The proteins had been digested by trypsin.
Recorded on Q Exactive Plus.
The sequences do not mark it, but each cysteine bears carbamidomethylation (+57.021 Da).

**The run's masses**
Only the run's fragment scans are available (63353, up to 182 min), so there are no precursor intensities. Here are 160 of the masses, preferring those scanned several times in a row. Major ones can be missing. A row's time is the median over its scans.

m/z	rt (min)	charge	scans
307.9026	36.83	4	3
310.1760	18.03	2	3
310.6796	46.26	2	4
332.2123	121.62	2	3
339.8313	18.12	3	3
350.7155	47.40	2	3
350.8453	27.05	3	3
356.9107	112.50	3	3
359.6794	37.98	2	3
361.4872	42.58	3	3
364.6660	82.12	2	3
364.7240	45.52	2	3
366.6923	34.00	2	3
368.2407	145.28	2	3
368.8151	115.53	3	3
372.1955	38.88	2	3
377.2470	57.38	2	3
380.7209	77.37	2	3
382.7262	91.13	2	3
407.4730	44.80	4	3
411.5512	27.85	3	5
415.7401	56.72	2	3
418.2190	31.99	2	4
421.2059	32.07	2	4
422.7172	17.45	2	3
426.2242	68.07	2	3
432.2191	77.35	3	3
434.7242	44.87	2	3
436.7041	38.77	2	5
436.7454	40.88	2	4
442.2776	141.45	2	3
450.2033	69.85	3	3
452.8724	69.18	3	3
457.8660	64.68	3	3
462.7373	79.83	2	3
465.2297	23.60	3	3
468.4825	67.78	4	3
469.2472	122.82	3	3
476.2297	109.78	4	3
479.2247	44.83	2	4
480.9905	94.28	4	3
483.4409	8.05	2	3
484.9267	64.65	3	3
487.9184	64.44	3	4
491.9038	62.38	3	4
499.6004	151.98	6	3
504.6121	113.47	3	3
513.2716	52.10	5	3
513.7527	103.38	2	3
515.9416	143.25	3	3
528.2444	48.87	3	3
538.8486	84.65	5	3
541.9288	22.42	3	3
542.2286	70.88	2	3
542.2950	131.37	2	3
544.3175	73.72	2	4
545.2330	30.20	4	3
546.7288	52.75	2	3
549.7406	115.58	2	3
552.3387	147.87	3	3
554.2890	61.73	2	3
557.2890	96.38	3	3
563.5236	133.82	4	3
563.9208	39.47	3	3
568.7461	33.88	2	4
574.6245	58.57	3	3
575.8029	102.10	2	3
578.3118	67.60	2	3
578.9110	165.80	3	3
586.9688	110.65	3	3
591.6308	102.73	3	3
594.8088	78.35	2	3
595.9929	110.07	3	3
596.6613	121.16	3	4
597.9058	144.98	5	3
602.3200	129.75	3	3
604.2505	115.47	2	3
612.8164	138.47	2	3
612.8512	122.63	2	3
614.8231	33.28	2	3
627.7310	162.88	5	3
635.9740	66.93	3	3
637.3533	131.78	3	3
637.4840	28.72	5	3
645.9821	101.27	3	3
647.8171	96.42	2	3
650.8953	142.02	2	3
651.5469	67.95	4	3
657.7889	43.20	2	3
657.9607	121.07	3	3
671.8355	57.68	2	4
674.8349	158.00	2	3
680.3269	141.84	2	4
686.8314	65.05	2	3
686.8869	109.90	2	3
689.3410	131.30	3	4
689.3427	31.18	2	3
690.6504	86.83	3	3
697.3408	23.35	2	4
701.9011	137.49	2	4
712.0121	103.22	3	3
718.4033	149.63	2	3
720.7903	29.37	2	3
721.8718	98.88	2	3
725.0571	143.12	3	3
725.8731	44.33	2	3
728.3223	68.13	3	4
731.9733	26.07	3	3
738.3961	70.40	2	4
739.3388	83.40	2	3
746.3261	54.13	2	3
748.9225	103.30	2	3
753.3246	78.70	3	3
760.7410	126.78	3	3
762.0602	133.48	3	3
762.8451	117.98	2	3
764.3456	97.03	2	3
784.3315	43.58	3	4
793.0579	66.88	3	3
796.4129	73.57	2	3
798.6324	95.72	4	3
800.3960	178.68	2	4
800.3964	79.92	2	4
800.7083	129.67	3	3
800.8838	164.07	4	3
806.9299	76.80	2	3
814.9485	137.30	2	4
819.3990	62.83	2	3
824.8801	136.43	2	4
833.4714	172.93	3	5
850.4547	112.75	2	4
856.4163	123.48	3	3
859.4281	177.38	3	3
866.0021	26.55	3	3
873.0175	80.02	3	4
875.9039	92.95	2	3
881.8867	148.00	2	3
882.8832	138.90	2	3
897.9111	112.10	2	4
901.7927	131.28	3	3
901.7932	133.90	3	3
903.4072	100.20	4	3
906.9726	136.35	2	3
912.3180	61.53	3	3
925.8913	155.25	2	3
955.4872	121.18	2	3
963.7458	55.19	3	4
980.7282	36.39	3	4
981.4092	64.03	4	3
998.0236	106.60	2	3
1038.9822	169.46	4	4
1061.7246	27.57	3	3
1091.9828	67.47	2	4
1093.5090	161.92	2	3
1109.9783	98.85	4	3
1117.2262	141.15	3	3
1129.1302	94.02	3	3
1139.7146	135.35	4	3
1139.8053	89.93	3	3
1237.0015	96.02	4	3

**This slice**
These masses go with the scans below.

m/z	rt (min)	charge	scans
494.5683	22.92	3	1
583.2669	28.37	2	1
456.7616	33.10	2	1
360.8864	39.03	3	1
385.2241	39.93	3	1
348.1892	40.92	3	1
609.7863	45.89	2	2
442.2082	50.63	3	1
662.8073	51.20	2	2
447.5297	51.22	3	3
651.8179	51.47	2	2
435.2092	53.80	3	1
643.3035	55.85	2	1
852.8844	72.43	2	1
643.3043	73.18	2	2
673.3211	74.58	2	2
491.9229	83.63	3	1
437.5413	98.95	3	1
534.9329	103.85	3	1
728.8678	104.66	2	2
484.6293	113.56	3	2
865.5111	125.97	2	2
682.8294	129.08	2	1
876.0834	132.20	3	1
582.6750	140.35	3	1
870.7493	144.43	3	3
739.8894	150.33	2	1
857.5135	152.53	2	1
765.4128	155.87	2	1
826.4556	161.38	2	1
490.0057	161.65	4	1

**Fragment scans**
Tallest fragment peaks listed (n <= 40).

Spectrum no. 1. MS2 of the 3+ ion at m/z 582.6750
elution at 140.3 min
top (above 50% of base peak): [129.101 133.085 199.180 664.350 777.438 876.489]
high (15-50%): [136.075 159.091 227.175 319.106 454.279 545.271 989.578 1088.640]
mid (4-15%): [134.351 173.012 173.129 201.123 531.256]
Sequence: LLGNM[+15.9949]IVIVLGH[+15.9949]HLGK, 0.60; alternatively LLGNM[+15.9949]IVIVLGHH[+15.9949]LGK, 0.10
Too few site-determining ions to place the modification firmly.
Explained peaks, assuming the first:
454.279	y4
664.350	y6
777.438	y7
876.489	y8
989.578	y9
1088.640	y10
227.175	b2
545.271	b5
129.101	y1-H2O
199.180	a2
319.106	internal-GNM[+15.9949]

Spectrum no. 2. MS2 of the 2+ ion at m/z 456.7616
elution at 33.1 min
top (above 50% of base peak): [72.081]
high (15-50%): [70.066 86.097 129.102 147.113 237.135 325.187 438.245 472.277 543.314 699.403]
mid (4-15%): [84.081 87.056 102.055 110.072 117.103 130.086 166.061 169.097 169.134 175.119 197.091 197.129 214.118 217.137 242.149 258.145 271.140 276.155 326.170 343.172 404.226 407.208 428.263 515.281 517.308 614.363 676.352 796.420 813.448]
Sequence: VNGVAPVEK, 0.99
Explained peaks:
147.113	y1
276.155	y2
472.277	y4
543.314	y5
699.403	y7
813.448	y8
214.118	b2
271.140	b3
129.102	y1-H2O
130.086	y1-NH3
258.145	y2-H2O
796.420	y8-NH3
197.091	b2-NH3
169.097	internal-AP
169.134	internal-PV-CO
197.129	internal-PV
325.187	internal-GVAP
326.170	internal-PVE
70.066	imm. P
72.081	imm. V
84.081	imm. K-NH3
87.056	imm. N
102.055	imm. E

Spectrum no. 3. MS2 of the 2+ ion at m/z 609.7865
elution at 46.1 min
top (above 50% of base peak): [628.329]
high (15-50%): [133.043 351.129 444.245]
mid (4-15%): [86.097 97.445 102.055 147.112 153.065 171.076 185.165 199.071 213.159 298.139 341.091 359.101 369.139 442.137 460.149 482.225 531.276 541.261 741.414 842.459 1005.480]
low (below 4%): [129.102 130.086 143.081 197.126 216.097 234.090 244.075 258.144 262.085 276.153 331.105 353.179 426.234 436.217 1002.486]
Sequence: ESCTLPSPAEK, 0.99
Explained peaks:
147.112	y1
276.153	y2
444.245	y4
531.276	y5
628.329	y6
741.414	y7
842.459	y8
1002.486	y9
129.102	y1-H2O
130.086	y1-NH3
258.144	y2-H2O
426.234	y4-H2O
199.071	b2-H2O
359.101	b3-H2O
460.149	b4-H2O
102.055	a1
234.090	internal-CT-CO
244.075	internal-CT-H2O
262.085	internal-CT
298.139	internal-PAE
353.179	internal-PSPA
482.225	internal-PSPAE
86.097	imm. L/I
133.043	imm. C(cam)

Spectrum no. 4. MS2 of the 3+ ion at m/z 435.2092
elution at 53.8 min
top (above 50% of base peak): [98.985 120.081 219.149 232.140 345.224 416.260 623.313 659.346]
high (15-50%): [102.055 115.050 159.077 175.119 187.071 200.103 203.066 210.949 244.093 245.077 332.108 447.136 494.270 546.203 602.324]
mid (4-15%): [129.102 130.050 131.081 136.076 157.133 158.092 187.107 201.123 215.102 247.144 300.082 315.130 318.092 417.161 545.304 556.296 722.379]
Sequence: VN[+0.9840]SDEVGGEALGR, 0.98
Explained peaks:
175.119	y1
232.140	y2
345.224	y3
416.260	y4
545.304	y5
602.324	y6
659.346	y7
215.102	b2
417.161	b4
546.203	b5
158.092	y1-NH3
187.107	a2
115.050	internal-GG
159.077	internal-GE-CO
187.071	internal-GE
203.066	internal-N[+0.9840]S
244.093	internal-GGE
245.077	internal-DE
300.082	internal-N[+0.9840]SD-H2O
315.130	internal-GGEA
318.092	internal-N[+0.9840]SD
332.108	internal-SDE
447.136	internal-N[+0.9840]SDE
102.055	imm. E

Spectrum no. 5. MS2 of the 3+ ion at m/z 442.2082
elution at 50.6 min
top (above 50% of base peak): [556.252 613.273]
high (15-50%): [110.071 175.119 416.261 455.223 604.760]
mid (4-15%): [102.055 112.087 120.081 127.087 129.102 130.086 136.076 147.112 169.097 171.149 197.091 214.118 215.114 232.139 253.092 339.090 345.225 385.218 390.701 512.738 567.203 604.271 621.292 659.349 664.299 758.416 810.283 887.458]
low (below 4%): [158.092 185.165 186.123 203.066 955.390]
Against scan 4, the neutral mass is about 21.00 Da heavier. Shared peaks include that scan's y1, y2, y3, y4 and y7. Moved by the same mass: that scan's b5 to 567.203.
Sequence: VNSDEVGGEALGR with a sodium ion in place of a proton (+21.982 Da); the site is not settled, 0.90
Explained peaks:
175.119	y1
232.139	y2
345.225	y3
416.261	y4
659.349	y7
758.416	y8
455.223	y9(2+)
512.738	y10(2+)
556.252	y11(2+)
613.273	y12(2+)
214.118	b2
567.203	b5
158.092	y1-NH3
215.114	y2-NH3
604.271	y12-H2O(2+)
604.760	y12-NH3(2+)
197.091	b2-NH3
186.123	a2
203.066	internal-SD
102.055	imm. E
112.087	imm. R-NH3

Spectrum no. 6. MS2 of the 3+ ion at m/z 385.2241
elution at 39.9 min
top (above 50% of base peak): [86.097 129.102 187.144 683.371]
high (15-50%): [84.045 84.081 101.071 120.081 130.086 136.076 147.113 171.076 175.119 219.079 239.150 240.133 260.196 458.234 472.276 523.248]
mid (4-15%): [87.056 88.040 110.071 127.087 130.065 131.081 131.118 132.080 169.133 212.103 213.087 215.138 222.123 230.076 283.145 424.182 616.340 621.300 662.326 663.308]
Sequence: TLQKPNPDLK, 0.99
Explained peaks:
147.113	y1
260.196	y2
472.276	y4
683.371	y6
215.138	b2
129.102	y1-H2O
130.086	y1-NH3
187.144	a2
424.182	internal-PNPD
84.045	imm. Q-NH3
84.081	imm. K-NH3
86.097	imm. L/I
87.056	imm. N
88.040	imm. D
101.071	imm. Q

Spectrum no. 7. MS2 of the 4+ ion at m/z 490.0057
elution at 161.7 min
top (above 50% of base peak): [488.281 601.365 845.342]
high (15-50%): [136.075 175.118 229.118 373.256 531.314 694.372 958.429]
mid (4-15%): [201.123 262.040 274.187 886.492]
Sequence: GHYTEGAELIDAVLDVVR, 0.90
Explained peaks:
175.118	y1
274.187	y2
373.256	y3
488.281	y4
601.365	y5
886.492	y8
845.342	b8
958.429	b9
201.123	internal-ID-CO
229.118	internal-ID
136.075	imm. Y

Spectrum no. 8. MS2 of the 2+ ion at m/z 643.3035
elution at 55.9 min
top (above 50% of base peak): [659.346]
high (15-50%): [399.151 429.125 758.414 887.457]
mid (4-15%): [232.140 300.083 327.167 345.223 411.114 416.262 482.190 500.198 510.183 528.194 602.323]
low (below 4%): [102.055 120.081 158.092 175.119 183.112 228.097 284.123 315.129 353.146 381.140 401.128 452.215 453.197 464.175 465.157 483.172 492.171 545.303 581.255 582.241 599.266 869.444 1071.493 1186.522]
Against scan 4, this peptide measures about 18.01 Da lighter. Recurring here: scan 4's y1, y2, y3, y4, y5, y6 and y7. Moved by the same mass: that scan's b4 to 399.151, b5 to 528.194.
Sequence: VN[-17.0265]SDEVGGEALGR, 0.75
Explained peaks:
175.119	y1
232.140	y2
345.223	y3
416.262	y4
545.303	y5
602.323	y6
659.346	y7
758.414	y8
887.457	y9
1186.522	y12
284.123	b3
399.151	b4
528.194	b5
158.092	y1-NH3
869.444	y9-H2O
381.140	b4-H2O
510.183	b5-H2O
500.198	a5
300.083	internal-N[-17.0265]SD
315.129	internal-GGEA
429.125	internal-N[-17.0265]SDE
102.055	imm. E

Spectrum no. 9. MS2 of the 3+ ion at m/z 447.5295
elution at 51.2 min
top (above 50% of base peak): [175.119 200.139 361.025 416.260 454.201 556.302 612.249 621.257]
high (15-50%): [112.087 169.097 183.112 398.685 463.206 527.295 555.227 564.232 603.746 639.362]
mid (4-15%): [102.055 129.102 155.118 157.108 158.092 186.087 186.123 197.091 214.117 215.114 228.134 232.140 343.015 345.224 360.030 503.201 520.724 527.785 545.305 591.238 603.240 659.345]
Relative to scan 5, this peptide measures about 15.96 Da heavier. Recurring here: scan 5's b2, y1, y2, y3, y4 and y7. Shifted by that mass, divided by the ion's charge: scan 5's y9(2+) to 463.206, y10(2+) to 520.724, y11(2+) to 564.232, y12(2+) to 621.257.
Sequence: VNSDEVGGEALGR plus a calcium ion in place of two protons (+37.947 Da), site not determined, 0.90
Explained peaks:
175.119	y1
232.140	y2
345.224	y3
416.260	y4
545.305	y5
659.345	y7
463.206	y9(2+)
520.724	y10(2+)
564.232	y11(2+)
621.257	y12(2+)
214.117	b2
157.108	y1-H2O
158.092	y1-NH3
215.114	y2-NH3
527.295	y5-H2O
454.201	y9-H2O(2+)
555.227	y11-H2O(2+)
612.249	y12-H2O(2+)
197.091	b2-NH3
186.123	a2
102.055	imm. E
112.087	imm. R-NH3

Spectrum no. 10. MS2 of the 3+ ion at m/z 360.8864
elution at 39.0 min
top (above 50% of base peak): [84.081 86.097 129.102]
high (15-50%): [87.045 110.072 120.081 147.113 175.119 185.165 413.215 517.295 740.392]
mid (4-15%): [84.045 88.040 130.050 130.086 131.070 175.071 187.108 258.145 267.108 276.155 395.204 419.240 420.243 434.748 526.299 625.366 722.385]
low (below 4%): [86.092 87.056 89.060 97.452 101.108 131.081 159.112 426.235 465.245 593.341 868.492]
Sequence: VIKDVLHEK, 0.99
Explained peaks:
147.113	y1
276.155	y2
413.215	y3
526.299	y4
625.366	y5
740.392	y6
868.492	y7
434.748	y7(2+)
129.102	y1-H2O
130.086	y1-NH3
258.145	y2-H2O
395.204	y3-H2O
722.385	y6-H2O
426.235	y7-NH3(2+)
185.165	a2
267.108	internal-HE
465.245	internal-DVLH
84.045	imm. E-H2O
84.081	imm. K-NH3
86.097	imm. L/I
88.040	imm. D
101.108	imm. K
110.072	imm. H

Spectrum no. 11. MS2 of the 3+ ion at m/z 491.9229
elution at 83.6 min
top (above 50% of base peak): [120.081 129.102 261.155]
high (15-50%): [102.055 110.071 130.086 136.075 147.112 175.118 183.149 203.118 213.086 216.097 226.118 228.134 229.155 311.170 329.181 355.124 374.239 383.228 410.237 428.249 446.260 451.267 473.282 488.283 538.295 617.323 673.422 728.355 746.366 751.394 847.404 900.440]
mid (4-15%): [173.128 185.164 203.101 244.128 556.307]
Sequence: QSLVQATEENLNK, 0.99
Explained peaks:
147.112	y1
261.155	y2
374.239	y3
488.283	y4
617.323	y5
746.366	y6
216.097	b2
329.181	b3
428.249	b4
556.307	b5
129.102	y1-H2O
130.086	y1-NH3
244.128	y2-NH3
728.355	y6-H2O
900.440	y8-H2O
311.170	b3-H2O
410.237	b4-H2O
538.295	b5-H2O
228.134	internal-VQ
102.055	imm. E

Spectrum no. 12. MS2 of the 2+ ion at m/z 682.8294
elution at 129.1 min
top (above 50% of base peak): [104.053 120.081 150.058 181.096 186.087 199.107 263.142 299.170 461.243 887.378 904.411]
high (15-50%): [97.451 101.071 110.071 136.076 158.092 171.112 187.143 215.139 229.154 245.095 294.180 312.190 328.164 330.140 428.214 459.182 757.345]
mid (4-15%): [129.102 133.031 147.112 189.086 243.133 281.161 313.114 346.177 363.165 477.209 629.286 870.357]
Sequence: NALENSQFPTIM, 0.99
Explained peaks:
150.058	y1
263.142	y2
461.243	y4
186.087	b2
299.170	b3
428.214	b4
629.286	b6
757.345	b7
904.411	b8
346.177	y3-H2O
281.161	b3-H2O
158.092	a2
171.112	internal-PT-CO
181.096	internal-PT-H2O
187.143	internal-TI-CO
199.107	internal-PT
215.139	internal-TI
243.133	internal-LE
294.180	internal-PTI-H2O
312.190	internal-PTI
330.140	internal-NSQ
363.165	internal-SQF
459.182	internal-ENSQ
477.209	internal-NSQF
101.071	imm. Q
104.053	imm. M
120.081	imm. F

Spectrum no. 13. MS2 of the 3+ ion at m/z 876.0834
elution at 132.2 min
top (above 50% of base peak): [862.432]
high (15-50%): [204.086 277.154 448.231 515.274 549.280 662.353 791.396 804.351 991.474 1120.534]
Sequence: LYAATAVIESPGGEM[+15.9949]EEAELTSWR, 0.85
Explained peaks:
448.231	y3
549.280	y4
662.353	y5
791.396	y6
862.432	y7
991.474	y8
1120.534	y9
804.351	y14(2+)
277.154	b2

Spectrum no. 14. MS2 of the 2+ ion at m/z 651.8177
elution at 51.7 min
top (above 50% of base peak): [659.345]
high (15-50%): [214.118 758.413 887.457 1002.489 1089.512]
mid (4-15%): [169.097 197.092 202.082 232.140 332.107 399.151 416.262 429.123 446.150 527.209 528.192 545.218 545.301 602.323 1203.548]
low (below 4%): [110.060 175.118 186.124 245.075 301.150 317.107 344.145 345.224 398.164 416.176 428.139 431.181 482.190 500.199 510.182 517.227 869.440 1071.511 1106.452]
Against scan 4, the neutral mass is about 0.98 Da lighter. Recurring here: that scan's y1, y2, y3, y4, y5, y6 and y7. Shifted by that mass: that scan's b2 to 214.118, b4 to 416.176, b5 to 545.218.
Sequence: VNSDEVGGEALGR, 0.99
Explained peaks:
175.118	y1
232.140	y2
345.224	y3
416.262	y4
545.301	y5
602.323	y6
659.345	y7
758.413	y8
887.457	y9
1002.489	y10
1089.512	y11
1203.548	y12
214.118	b2
301.150	b3
416.176	b4
545.218	b5
869.440	y9-H2O
197.092	b2-NH3
398.164	b4-H2O
399.151	b4-NH3
527.209	b5-H2O
528.192	b5-NH3
186.124	a2
517.227	a5
202.082	internal-NS
245.075	internal-DE
317.107	internal-NSD
332.107	internal-SDE
344.145	internal-DEV
446.150	internal-NSDE

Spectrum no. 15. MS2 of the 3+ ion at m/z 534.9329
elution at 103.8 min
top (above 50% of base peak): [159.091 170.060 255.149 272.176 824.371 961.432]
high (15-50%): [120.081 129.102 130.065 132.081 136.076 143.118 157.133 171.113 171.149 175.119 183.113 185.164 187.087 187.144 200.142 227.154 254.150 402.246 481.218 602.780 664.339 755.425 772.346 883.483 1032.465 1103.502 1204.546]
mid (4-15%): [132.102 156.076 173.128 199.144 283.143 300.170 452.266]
Sequence: WIVTAAHCFDNIR, 0.99
Explained peaks:
175.119	y1
402.246	y3
664.339	y5
824.371	y6
961.432	y7
481.218	y7(2+)
1032.465	y8
1103.502	y9
1204.546	y10
602.780	y10(2+)
300.170	b2
272.176	a2
120.081	imm. F
159.091	imm. W

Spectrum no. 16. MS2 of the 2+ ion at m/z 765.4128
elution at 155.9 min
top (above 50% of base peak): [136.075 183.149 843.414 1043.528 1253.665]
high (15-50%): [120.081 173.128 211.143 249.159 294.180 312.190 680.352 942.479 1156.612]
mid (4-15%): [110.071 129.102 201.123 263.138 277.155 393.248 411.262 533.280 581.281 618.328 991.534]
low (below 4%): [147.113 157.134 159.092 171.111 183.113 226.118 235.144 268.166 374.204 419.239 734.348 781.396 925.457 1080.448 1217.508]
Sequence: LYPLTVYFNRPF, 0.99
Explained peaks:
263.138	y2
419.239	y3
533.280	y4
680.352	y5
843.414	y6
942.479	y7
1043.528	y8
1156.612	y9
1253.665	y10
277.155	b2
374.204	b3
925.457	y7-NH3
618.328	y10-H2O(2+)
249.159	a2
173.128	internal-TV-CO
183.113	internal-TV-H2O
183.149	internal-PL-CO
201.123	internal-TV
211.143	internal-PL
294.180	internal-PLT-H2O
312.190	internal-PLT
411.262	internal-PLTV
581.281	internal-YFNR
120.081	imm. F
136.075	imm. Y

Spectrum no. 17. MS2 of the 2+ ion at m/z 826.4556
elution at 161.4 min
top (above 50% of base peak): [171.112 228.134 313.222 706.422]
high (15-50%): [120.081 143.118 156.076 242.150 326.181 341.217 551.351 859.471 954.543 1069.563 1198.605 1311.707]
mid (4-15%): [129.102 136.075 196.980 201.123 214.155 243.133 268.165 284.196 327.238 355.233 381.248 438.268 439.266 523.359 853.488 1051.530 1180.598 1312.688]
Sequence: VAGLLEDTFPGLLGLH, 0.99
Explained peaks:
156.076	y1
326.181	y3
439.266	y4
706.422	y7
853.488	y8
954.543	y9
1069.563	y10
1198.605	y11
171.112	b2
228.134	b3
341.217	b4
1180.598	y11-H2O
143.118	a2
313.222	a4
242.150	internal-AGL
243.133	internal-LE
268.165	internal-PGL
284.196	internal-GLL
355.233	internal-AGLL
381.248	internal-PGLL
438.268	internal-PGLLG
551.351	internal-PGLLGL
120.081	imm. F

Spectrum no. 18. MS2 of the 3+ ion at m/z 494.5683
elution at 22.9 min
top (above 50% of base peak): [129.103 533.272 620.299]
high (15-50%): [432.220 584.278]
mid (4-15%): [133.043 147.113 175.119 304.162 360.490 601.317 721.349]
Sequence: IKETECTSTQER, 0.98
Explained peaks:
175.119	y1
304.162	y2
432.220	y3
533.272	y4
620.299	y5
721.349	y6
601.317	b5
133.043	imm. C(cam)

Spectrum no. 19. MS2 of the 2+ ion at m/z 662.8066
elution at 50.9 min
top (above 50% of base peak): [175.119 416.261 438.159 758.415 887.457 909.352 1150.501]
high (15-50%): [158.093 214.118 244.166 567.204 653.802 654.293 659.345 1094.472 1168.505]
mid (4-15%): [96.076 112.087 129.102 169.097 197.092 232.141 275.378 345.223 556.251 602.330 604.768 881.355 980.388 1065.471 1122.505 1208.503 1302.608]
The same neutral mass as scan 5, at another charge and at about the same time. A modification may sit on another residue here, which would move the fragments between the two sites. Shared peaks include that scan's b5, y1, y2, y3, y4, y7, y8 and y11(2+).
Sequence: VNSDEVGGEALGR with a sodium ion in place of a proton (+21.982 Da); the site is not settled, 0.90
Explained peaks:
175.119	y1
232.141	y2
345.223	y3
416.261	y4
602.330	y6
659.345	y7
758.415	y8
887.457	y9
556.251	y11(2+)
214.118	b2
438.159	b4
567.204	b5
909.352	b9
980.388	b10
1150.501	b12
158.093	y1-NH3
1094.472	y11-NH3
1208.503	y12-NH3
604.768	y12-NH3(2+)
197.092	b2-NH3
881.355	a9
1122.505	a12
653.802	prec-H2O(2+)
654.293	prec-NH3(2+)
112.087	imm. R-NH3

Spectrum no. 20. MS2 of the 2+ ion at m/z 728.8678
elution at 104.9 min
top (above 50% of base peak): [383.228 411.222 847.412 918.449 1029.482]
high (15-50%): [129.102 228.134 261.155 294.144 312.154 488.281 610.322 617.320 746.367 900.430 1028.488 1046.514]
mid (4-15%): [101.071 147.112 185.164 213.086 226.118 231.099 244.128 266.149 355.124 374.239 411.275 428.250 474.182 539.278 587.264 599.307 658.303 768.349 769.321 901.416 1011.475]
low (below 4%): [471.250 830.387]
Against scan 11, the neutral mass is about 17.03 Da lighter. Shared peaks include scan 11's y1, y2, y3, y4, y5 and y6. Moved by the same mass: scan 11's b3 to 312.154, b4 to 411.222, b5 to 539.278.
Sequence: [-17.0265]-QSLVQATEENLNK, 0.99
Explained peaks:
147.112	y1
261.155	y2
374.239	y3
488.281	y4
617.320	y5
746.367	y6
847.412	y7
918.449	y8
1046.514	y9
312.154	b3
411.222	b4
539.278	b5
610.322	b6
129.102	y1-H2O
244.128	y2-NH3
471.250	y4-NH3
599.307	y5-H2O
830.387	y7-NH3
900.430	y8-H2O
901.416	y8-NH3
1028.488	y9-H2O
1029.482	y9-NH3
294.144	b3-H2O
383.228	a4
228.134	internal-VQ
428.250	internal-SLVQ
474.182	internal-TEEN
101.071	imm. Q

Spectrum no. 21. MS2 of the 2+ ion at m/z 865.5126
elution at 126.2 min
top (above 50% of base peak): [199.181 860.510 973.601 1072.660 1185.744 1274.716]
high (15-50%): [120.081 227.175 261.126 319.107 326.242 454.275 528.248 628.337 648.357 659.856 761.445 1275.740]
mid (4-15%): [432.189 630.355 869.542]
Sequence: LLGNM[+15.9949]IVIVLGHHLGK, 0.99
Explained peaks:
454.275	y4
648.357	y6
761.445	y7
860.510	y8
973.601	y9
1072.660	y10
1185.744	y11
227.175	b2
528.248	b5-NH3
630.355	b12-NH3(2+)
199.181	a2
261.126	internal-M[+15.9949]I
319.107	internal-GNM[+15.9949]
326.242	internal-IVI
432.189	internal-LGNM[+15.9949]

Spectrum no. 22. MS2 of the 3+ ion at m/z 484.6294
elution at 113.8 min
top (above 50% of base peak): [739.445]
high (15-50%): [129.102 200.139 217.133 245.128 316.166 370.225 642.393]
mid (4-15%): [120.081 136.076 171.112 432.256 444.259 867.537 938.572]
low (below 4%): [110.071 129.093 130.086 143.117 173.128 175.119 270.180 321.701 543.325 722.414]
Sequence: LGVPFAKPPLGSLR, 0.99
Explained peaks:
175.119	y1
432.256	y4
642.393	y6
321.701	y6(2+)
739.445	y7
370.225	y7(2+)
867.537	y8
938.572	y9
543.325	y10(2+)
171.112	b2
270.180	b3
722.414	y7-NH3
143.117	a2
200.139	internal-AK
217.133	internal-PF-CO
245.128	internal-PF
316.166	internal-PFA
444.259	internal-PFAK
120.081	imm. F

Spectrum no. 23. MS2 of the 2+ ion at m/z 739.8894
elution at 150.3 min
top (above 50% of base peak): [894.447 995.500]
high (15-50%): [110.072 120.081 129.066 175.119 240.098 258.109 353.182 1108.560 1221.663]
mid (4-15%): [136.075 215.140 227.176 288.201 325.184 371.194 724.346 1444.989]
Sequence: EQLITGIFCELR, 0.99
Explained peaks:
175.119	y1
288.201	y2
724.346	y5
894.447	y7
995.500	y8
1221.663	y10
258.109	b2
371.194	b3
240.098	b2-H2O
353.182	b3-H2O
215.140	internal-IT
227.176	internal-LI
120.081	imm. F

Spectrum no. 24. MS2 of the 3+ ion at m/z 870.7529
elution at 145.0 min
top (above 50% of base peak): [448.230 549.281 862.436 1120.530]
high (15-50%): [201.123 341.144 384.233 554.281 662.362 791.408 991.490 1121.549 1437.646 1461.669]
Against scan 13, this peptide measures about 15.99 Da lighter. Shared peaks include scan 13's y3, y4, y5, y6, y7, y8 and y9.
Sequence: LYAATAVIESPGGEMEEAELTSWR, 0.90
Explained peaks:
448.230	y3
549.281	y4
662.362	y5
791.408	y6
862.436	y7
991.490	y8
1120.530	y9
1437.646	y12
341.144	internal-PGGE

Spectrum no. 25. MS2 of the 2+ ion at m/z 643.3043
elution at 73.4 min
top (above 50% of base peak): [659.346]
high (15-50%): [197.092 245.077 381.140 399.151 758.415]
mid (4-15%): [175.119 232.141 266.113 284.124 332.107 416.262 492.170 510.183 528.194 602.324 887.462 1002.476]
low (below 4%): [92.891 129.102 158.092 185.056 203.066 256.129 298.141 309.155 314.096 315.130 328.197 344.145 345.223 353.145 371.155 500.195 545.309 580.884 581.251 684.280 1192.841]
Against scan 14, this peptide measures about 17.03 Da lighter. Recurring here: scan 14's y3, y4, y5, y6, y7, y8, y9 and y10. Shifted by that mass: that scan's b2 to 197.092, b3 to 284.124, b4 to 399.151, b5 to 528.194.
Sequence: VN[-17.0265]SDEVGGEALGR, 0.75
Explained peaks:
175.119	y1
232.141	y2
345.223	y3
416.262	y4
545.309	y5
602.324	y6
659.346	y7
758.415	y8
887.462	y9
1002.476	y10
197.092	b2
284.124	b3
399.151	b4
528.194	b5
684.280	b7
158.092	y1-NH3
328.197	y3-NH3
266.113	b3-H2O
381.140	b4-H2O
510.183	b5-H2O
256.129	a3
371.155	a4
500.195	a5
185.056	internal-N[-17.0265]S
203.066	internal-SD
245.077	internal-DE
314.096	internal-SDE-H2O
315.130	internal-GGEA
332.107	internal-SDE
344.145	internal-DEV

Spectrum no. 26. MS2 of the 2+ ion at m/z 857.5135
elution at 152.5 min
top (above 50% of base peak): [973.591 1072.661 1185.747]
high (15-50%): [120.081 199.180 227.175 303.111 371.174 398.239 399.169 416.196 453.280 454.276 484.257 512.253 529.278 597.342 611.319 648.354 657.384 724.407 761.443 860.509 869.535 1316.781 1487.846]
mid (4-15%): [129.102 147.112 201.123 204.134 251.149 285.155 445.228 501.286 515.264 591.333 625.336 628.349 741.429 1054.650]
Compared with scan 21, the neutral mass is about 16.00 Da lighter. Shared peaks include scan 21's b2, y4, y6, y7, y8, y9, y10 and y11.
Sequence: LLGNMIVIVLGHHLGK, 0.99
Explained peaks:
147.112	y1
204.134	y2
454.276	y4
591.333	y5
648.354	y6
761.443	y7
860.509	y8
973.591	y9
1072.661	y10
1185.747	y11
1316.781	y12
1487.846	y14
227.175	b2
398.239	b4
529.278	b5
741.429	b7
129.102	y1-H2O
512.253	b5-NH3
625.336	b6-NH3
724.407	b7-NH3
199.180	a2
501.286	a5
251.149	internal-HL
285.155	internal-LGN
303.111	internal-GNM
416.196	internal-LGNM
445.228	internal-LGHH

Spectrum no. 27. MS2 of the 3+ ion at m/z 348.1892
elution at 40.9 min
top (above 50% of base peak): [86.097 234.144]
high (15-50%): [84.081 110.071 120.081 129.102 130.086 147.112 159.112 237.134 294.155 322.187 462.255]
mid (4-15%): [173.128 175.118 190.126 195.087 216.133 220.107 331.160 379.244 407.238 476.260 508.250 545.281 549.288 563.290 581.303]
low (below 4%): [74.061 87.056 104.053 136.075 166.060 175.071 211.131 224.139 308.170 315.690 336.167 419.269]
Sequence: VHGLSSLDSK, 0.99
Explained peaks:
147.112	y1
74.061	y1(2+)
234.144	y2
462.255	y4
549.288	y5
237.134	b2
294.155	b3
407.238	b4
581.303	b6
129.102	y1-H2O
130.086	y1-NH3
216.133	y2-H2O
331.160	y3-H2O
476.260	b5-H2O
563.290	b6-H2O
379.244	a4
175.071	internal-SS
195.087	internal-HG
308.170	internal-HGL
84.081	imm. K-NH3
86.097	imm. L/I
110.071	imm. H

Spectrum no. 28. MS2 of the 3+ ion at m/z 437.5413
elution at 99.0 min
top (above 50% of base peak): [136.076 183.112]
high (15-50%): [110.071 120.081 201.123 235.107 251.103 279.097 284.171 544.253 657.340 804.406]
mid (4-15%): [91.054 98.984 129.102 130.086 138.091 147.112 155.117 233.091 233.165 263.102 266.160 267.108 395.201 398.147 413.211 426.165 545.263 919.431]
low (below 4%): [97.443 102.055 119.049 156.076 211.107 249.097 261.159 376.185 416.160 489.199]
Sequence: EVYDFIMEHK, 0.99
Explained peaks:
147.112	y1
284.171	y2
413.211	y3
544.253	y4
657.340	y5
804.406	y6
919.431	y7
129.102	y1-H2O
130.086	y1-NH3
266.160	y2-H2O
395.201	y3-H2O
211.107	b2-H2O
489.199	b4-H2O
102.055	a1
201.123	a2
233.165	internal-FI-CO
235.107	internal-DF-CO
249.097	internal-EH-H2O
251.103	internal-YD-CO
261.159	internal-FI
263.102	internal-DF
267.108	internal-EH
279.097	internal-YD
376.185	internal-DFI
398.147	internal-MEH
426.165	internal-YDF
110.071	imm. H
120.081	imm. F
136.076	imm. Y

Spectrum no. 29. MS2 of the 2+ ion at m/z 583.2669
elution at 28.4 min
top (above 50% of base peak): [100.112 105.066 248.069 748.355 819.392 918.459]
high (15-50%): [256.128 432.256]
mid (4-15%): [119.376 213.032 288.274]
Sequence: SCVASNDVGTR, 0.90
Explained peaks:
432.256	y4
748.355	y7
819.392	y8
918.459	y9
248.069	b2

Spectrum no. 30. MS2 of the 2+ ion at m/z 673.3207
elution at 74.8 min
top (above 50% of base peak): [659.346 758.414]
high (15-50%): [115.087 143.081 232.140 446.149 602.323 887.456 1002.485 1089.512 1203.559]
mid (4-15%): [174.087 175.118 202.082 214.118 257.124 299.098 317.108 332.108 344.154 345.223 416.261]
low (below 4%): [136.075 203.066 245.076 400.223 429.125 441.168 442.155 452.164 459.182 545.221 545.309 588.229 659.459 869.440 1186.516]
Relative to scan 14, the neutral mass is about 43.01 Da heavier. The peaks in common include that scan's y4, y6, y7, y8, y9, y10, y11 and y12. Shifted by that mass: scan 14's b2 to 257.124, b3 to 344.154, b4 to 459.182, b5 to 588.229.
Sequence: [+43.0058]-VNSDEVGGEALGR, 0.85
Explained peaks:
175.118	y1
232.140	y2
345.223	y3
416.261	y4
602.323	y6
659.346	y7
758.414	y8
887.456	y9
1002.485	y10
1089.512	y11
1203.559	y12
143.081	b1
257.124	b2
344.154	b3
459.182	b4
588.229	b5
869.440	y9-H2O
441.168	b4-H2O
442.155	b4-NH3
115.087	a1
174.087	internal-NS-CO
202.082	internal-NS
203.066	internal-SD
214.118	internal-VGG
245.076	internal-DE
299.098	internal-NSD-H2O
317.108	internal-NSD
332.108	internal-SDE
446.149	internal-NSDE

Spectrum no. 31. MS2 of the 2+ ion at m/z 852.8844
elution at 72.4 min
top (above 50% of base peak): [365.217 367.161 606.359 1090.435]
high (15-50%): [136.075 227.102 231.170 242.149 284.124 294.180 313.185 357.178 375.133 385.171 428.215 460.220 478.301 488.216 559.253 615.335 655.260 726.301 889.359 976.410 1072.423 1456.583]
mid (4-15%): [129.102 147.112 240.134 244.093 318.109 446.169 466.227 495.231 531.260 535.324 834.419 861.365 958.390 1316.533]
Sequence: AAHSQCAYSNPEGTVL, 0.99
Explained peaks:
231.170	y2
615.335	y6
495.231	b5
655.260	b6
726.301	b7
889.359	b8
1090.435	b10
1316.533	b12
958.390	b9-H2O
1072.423	b10-H2O
1456.583	b14-H2O
861.365	a8
284.124	internal-PEG
385.171	internal-PEGT
136.075	imm. Y

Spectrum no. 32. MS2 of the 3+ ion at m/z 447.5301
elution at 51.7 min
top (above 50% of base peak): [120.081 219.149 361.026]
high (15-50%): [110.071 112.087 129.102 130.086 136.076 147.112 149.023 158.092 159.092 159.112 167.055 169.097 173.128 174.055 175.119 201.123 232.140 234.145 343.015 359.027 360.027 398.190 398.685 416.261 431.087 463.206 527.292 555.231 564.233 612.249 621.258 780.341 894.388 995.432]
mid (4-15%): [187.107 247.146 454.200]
Same precursor as scan 9. A modification may sit on another residue here, which would move the fragments between the two sites. The peaks in common include scan 9's y1, y2, y4, y9(2+), y11(2+) and y12(2+).
Sequence: VNSDEVGGEALGR, carrying a calcium ion in place of two protons (+37.947 Da) at an undetermined site, 0.90
Explained peaks:
175.119	y1
232.140	y2
416.261	y4
398.685	y8(2+)
463.206	y9(2+)
564.233	y11(2+)
621.258	y12(2+)
158.092	y1-NH3
454.200	y9-H2O(2+)
555.231	y11-H2O(2+)
612.249	y12-H2O(2+)
112.087	imm. R-NH3

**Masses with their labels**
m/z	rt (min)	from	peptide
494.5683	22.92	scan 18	IKETECTSTQER
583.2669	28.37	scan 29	SCVASNDVGTR
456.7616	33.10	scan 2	VNGVAPVEK
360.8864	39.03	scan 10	VIKDVLHEK
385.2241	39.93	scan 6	TLQKPNPDLK
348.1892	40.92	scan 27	VHGLSSLDSK
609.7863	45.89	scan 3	ESCTLPSPAEK
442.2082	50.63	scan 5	VNSDEVGGEALGR with a sodium ion in place of a proton (+21.982 Da) (unlocalised)
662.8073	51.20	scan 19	VNSDEVGGEALGR, carrying a sodium ion in place of a proton (+21.982 Da) at an undetermined site
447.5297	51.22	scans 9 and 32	VNSDEVGGEALGR, carrying a calcium ion in place of two protons (+37.947 Da) at an undetermined site
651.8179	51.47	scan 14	VNSDEVGGEALGR
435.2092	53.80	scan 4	VN[+0.9840]SDEVGGEALGR
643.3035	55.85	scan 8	VN[-17.0265]SDEVGGEALGR (uncertain)
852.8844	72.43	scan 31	AAHSQCAYSNPEGTVL
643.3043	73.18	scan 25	VN[-17.0265]SDEVGGEALGR (uncertain)
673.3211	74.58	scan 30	[+43.0058]-VNSDEVGGEALGR
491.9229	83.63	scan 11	QSLVQATEENLNK
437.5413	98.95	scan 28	EVYDFIMEHK
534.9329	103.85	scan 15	WIVTAAHCFDNIR
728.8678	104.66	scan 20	[-17.0265]-QSLVQATEENLNK
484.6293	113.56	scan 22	LGVPFAKPPLGSLR
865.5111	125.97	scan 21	LLGNM[+15.9949]IVIVLGHHLGK
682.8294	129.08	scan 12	NALENSQFPTIM
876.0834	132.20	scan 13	LYAATAVIESPGGEM[+15.9949]EEAELTSWR
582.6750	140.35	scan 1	LLGNM[+15.9949]IVIVLGH[+15.9949]HLGK (uncertain)
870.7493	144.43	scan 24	LYAATAVIESPGGEMEEAELTSWR
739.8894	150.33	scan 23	EQLITGIFCELR
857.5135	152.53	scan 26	LLGNMIVIVLGHHLGK
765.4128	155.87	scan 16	LYPLTVYFNRPF
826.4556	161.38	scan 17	VAGLLEDTFPGLLGLH
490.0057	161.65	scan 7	GHYTEGAELIDAVLDVVR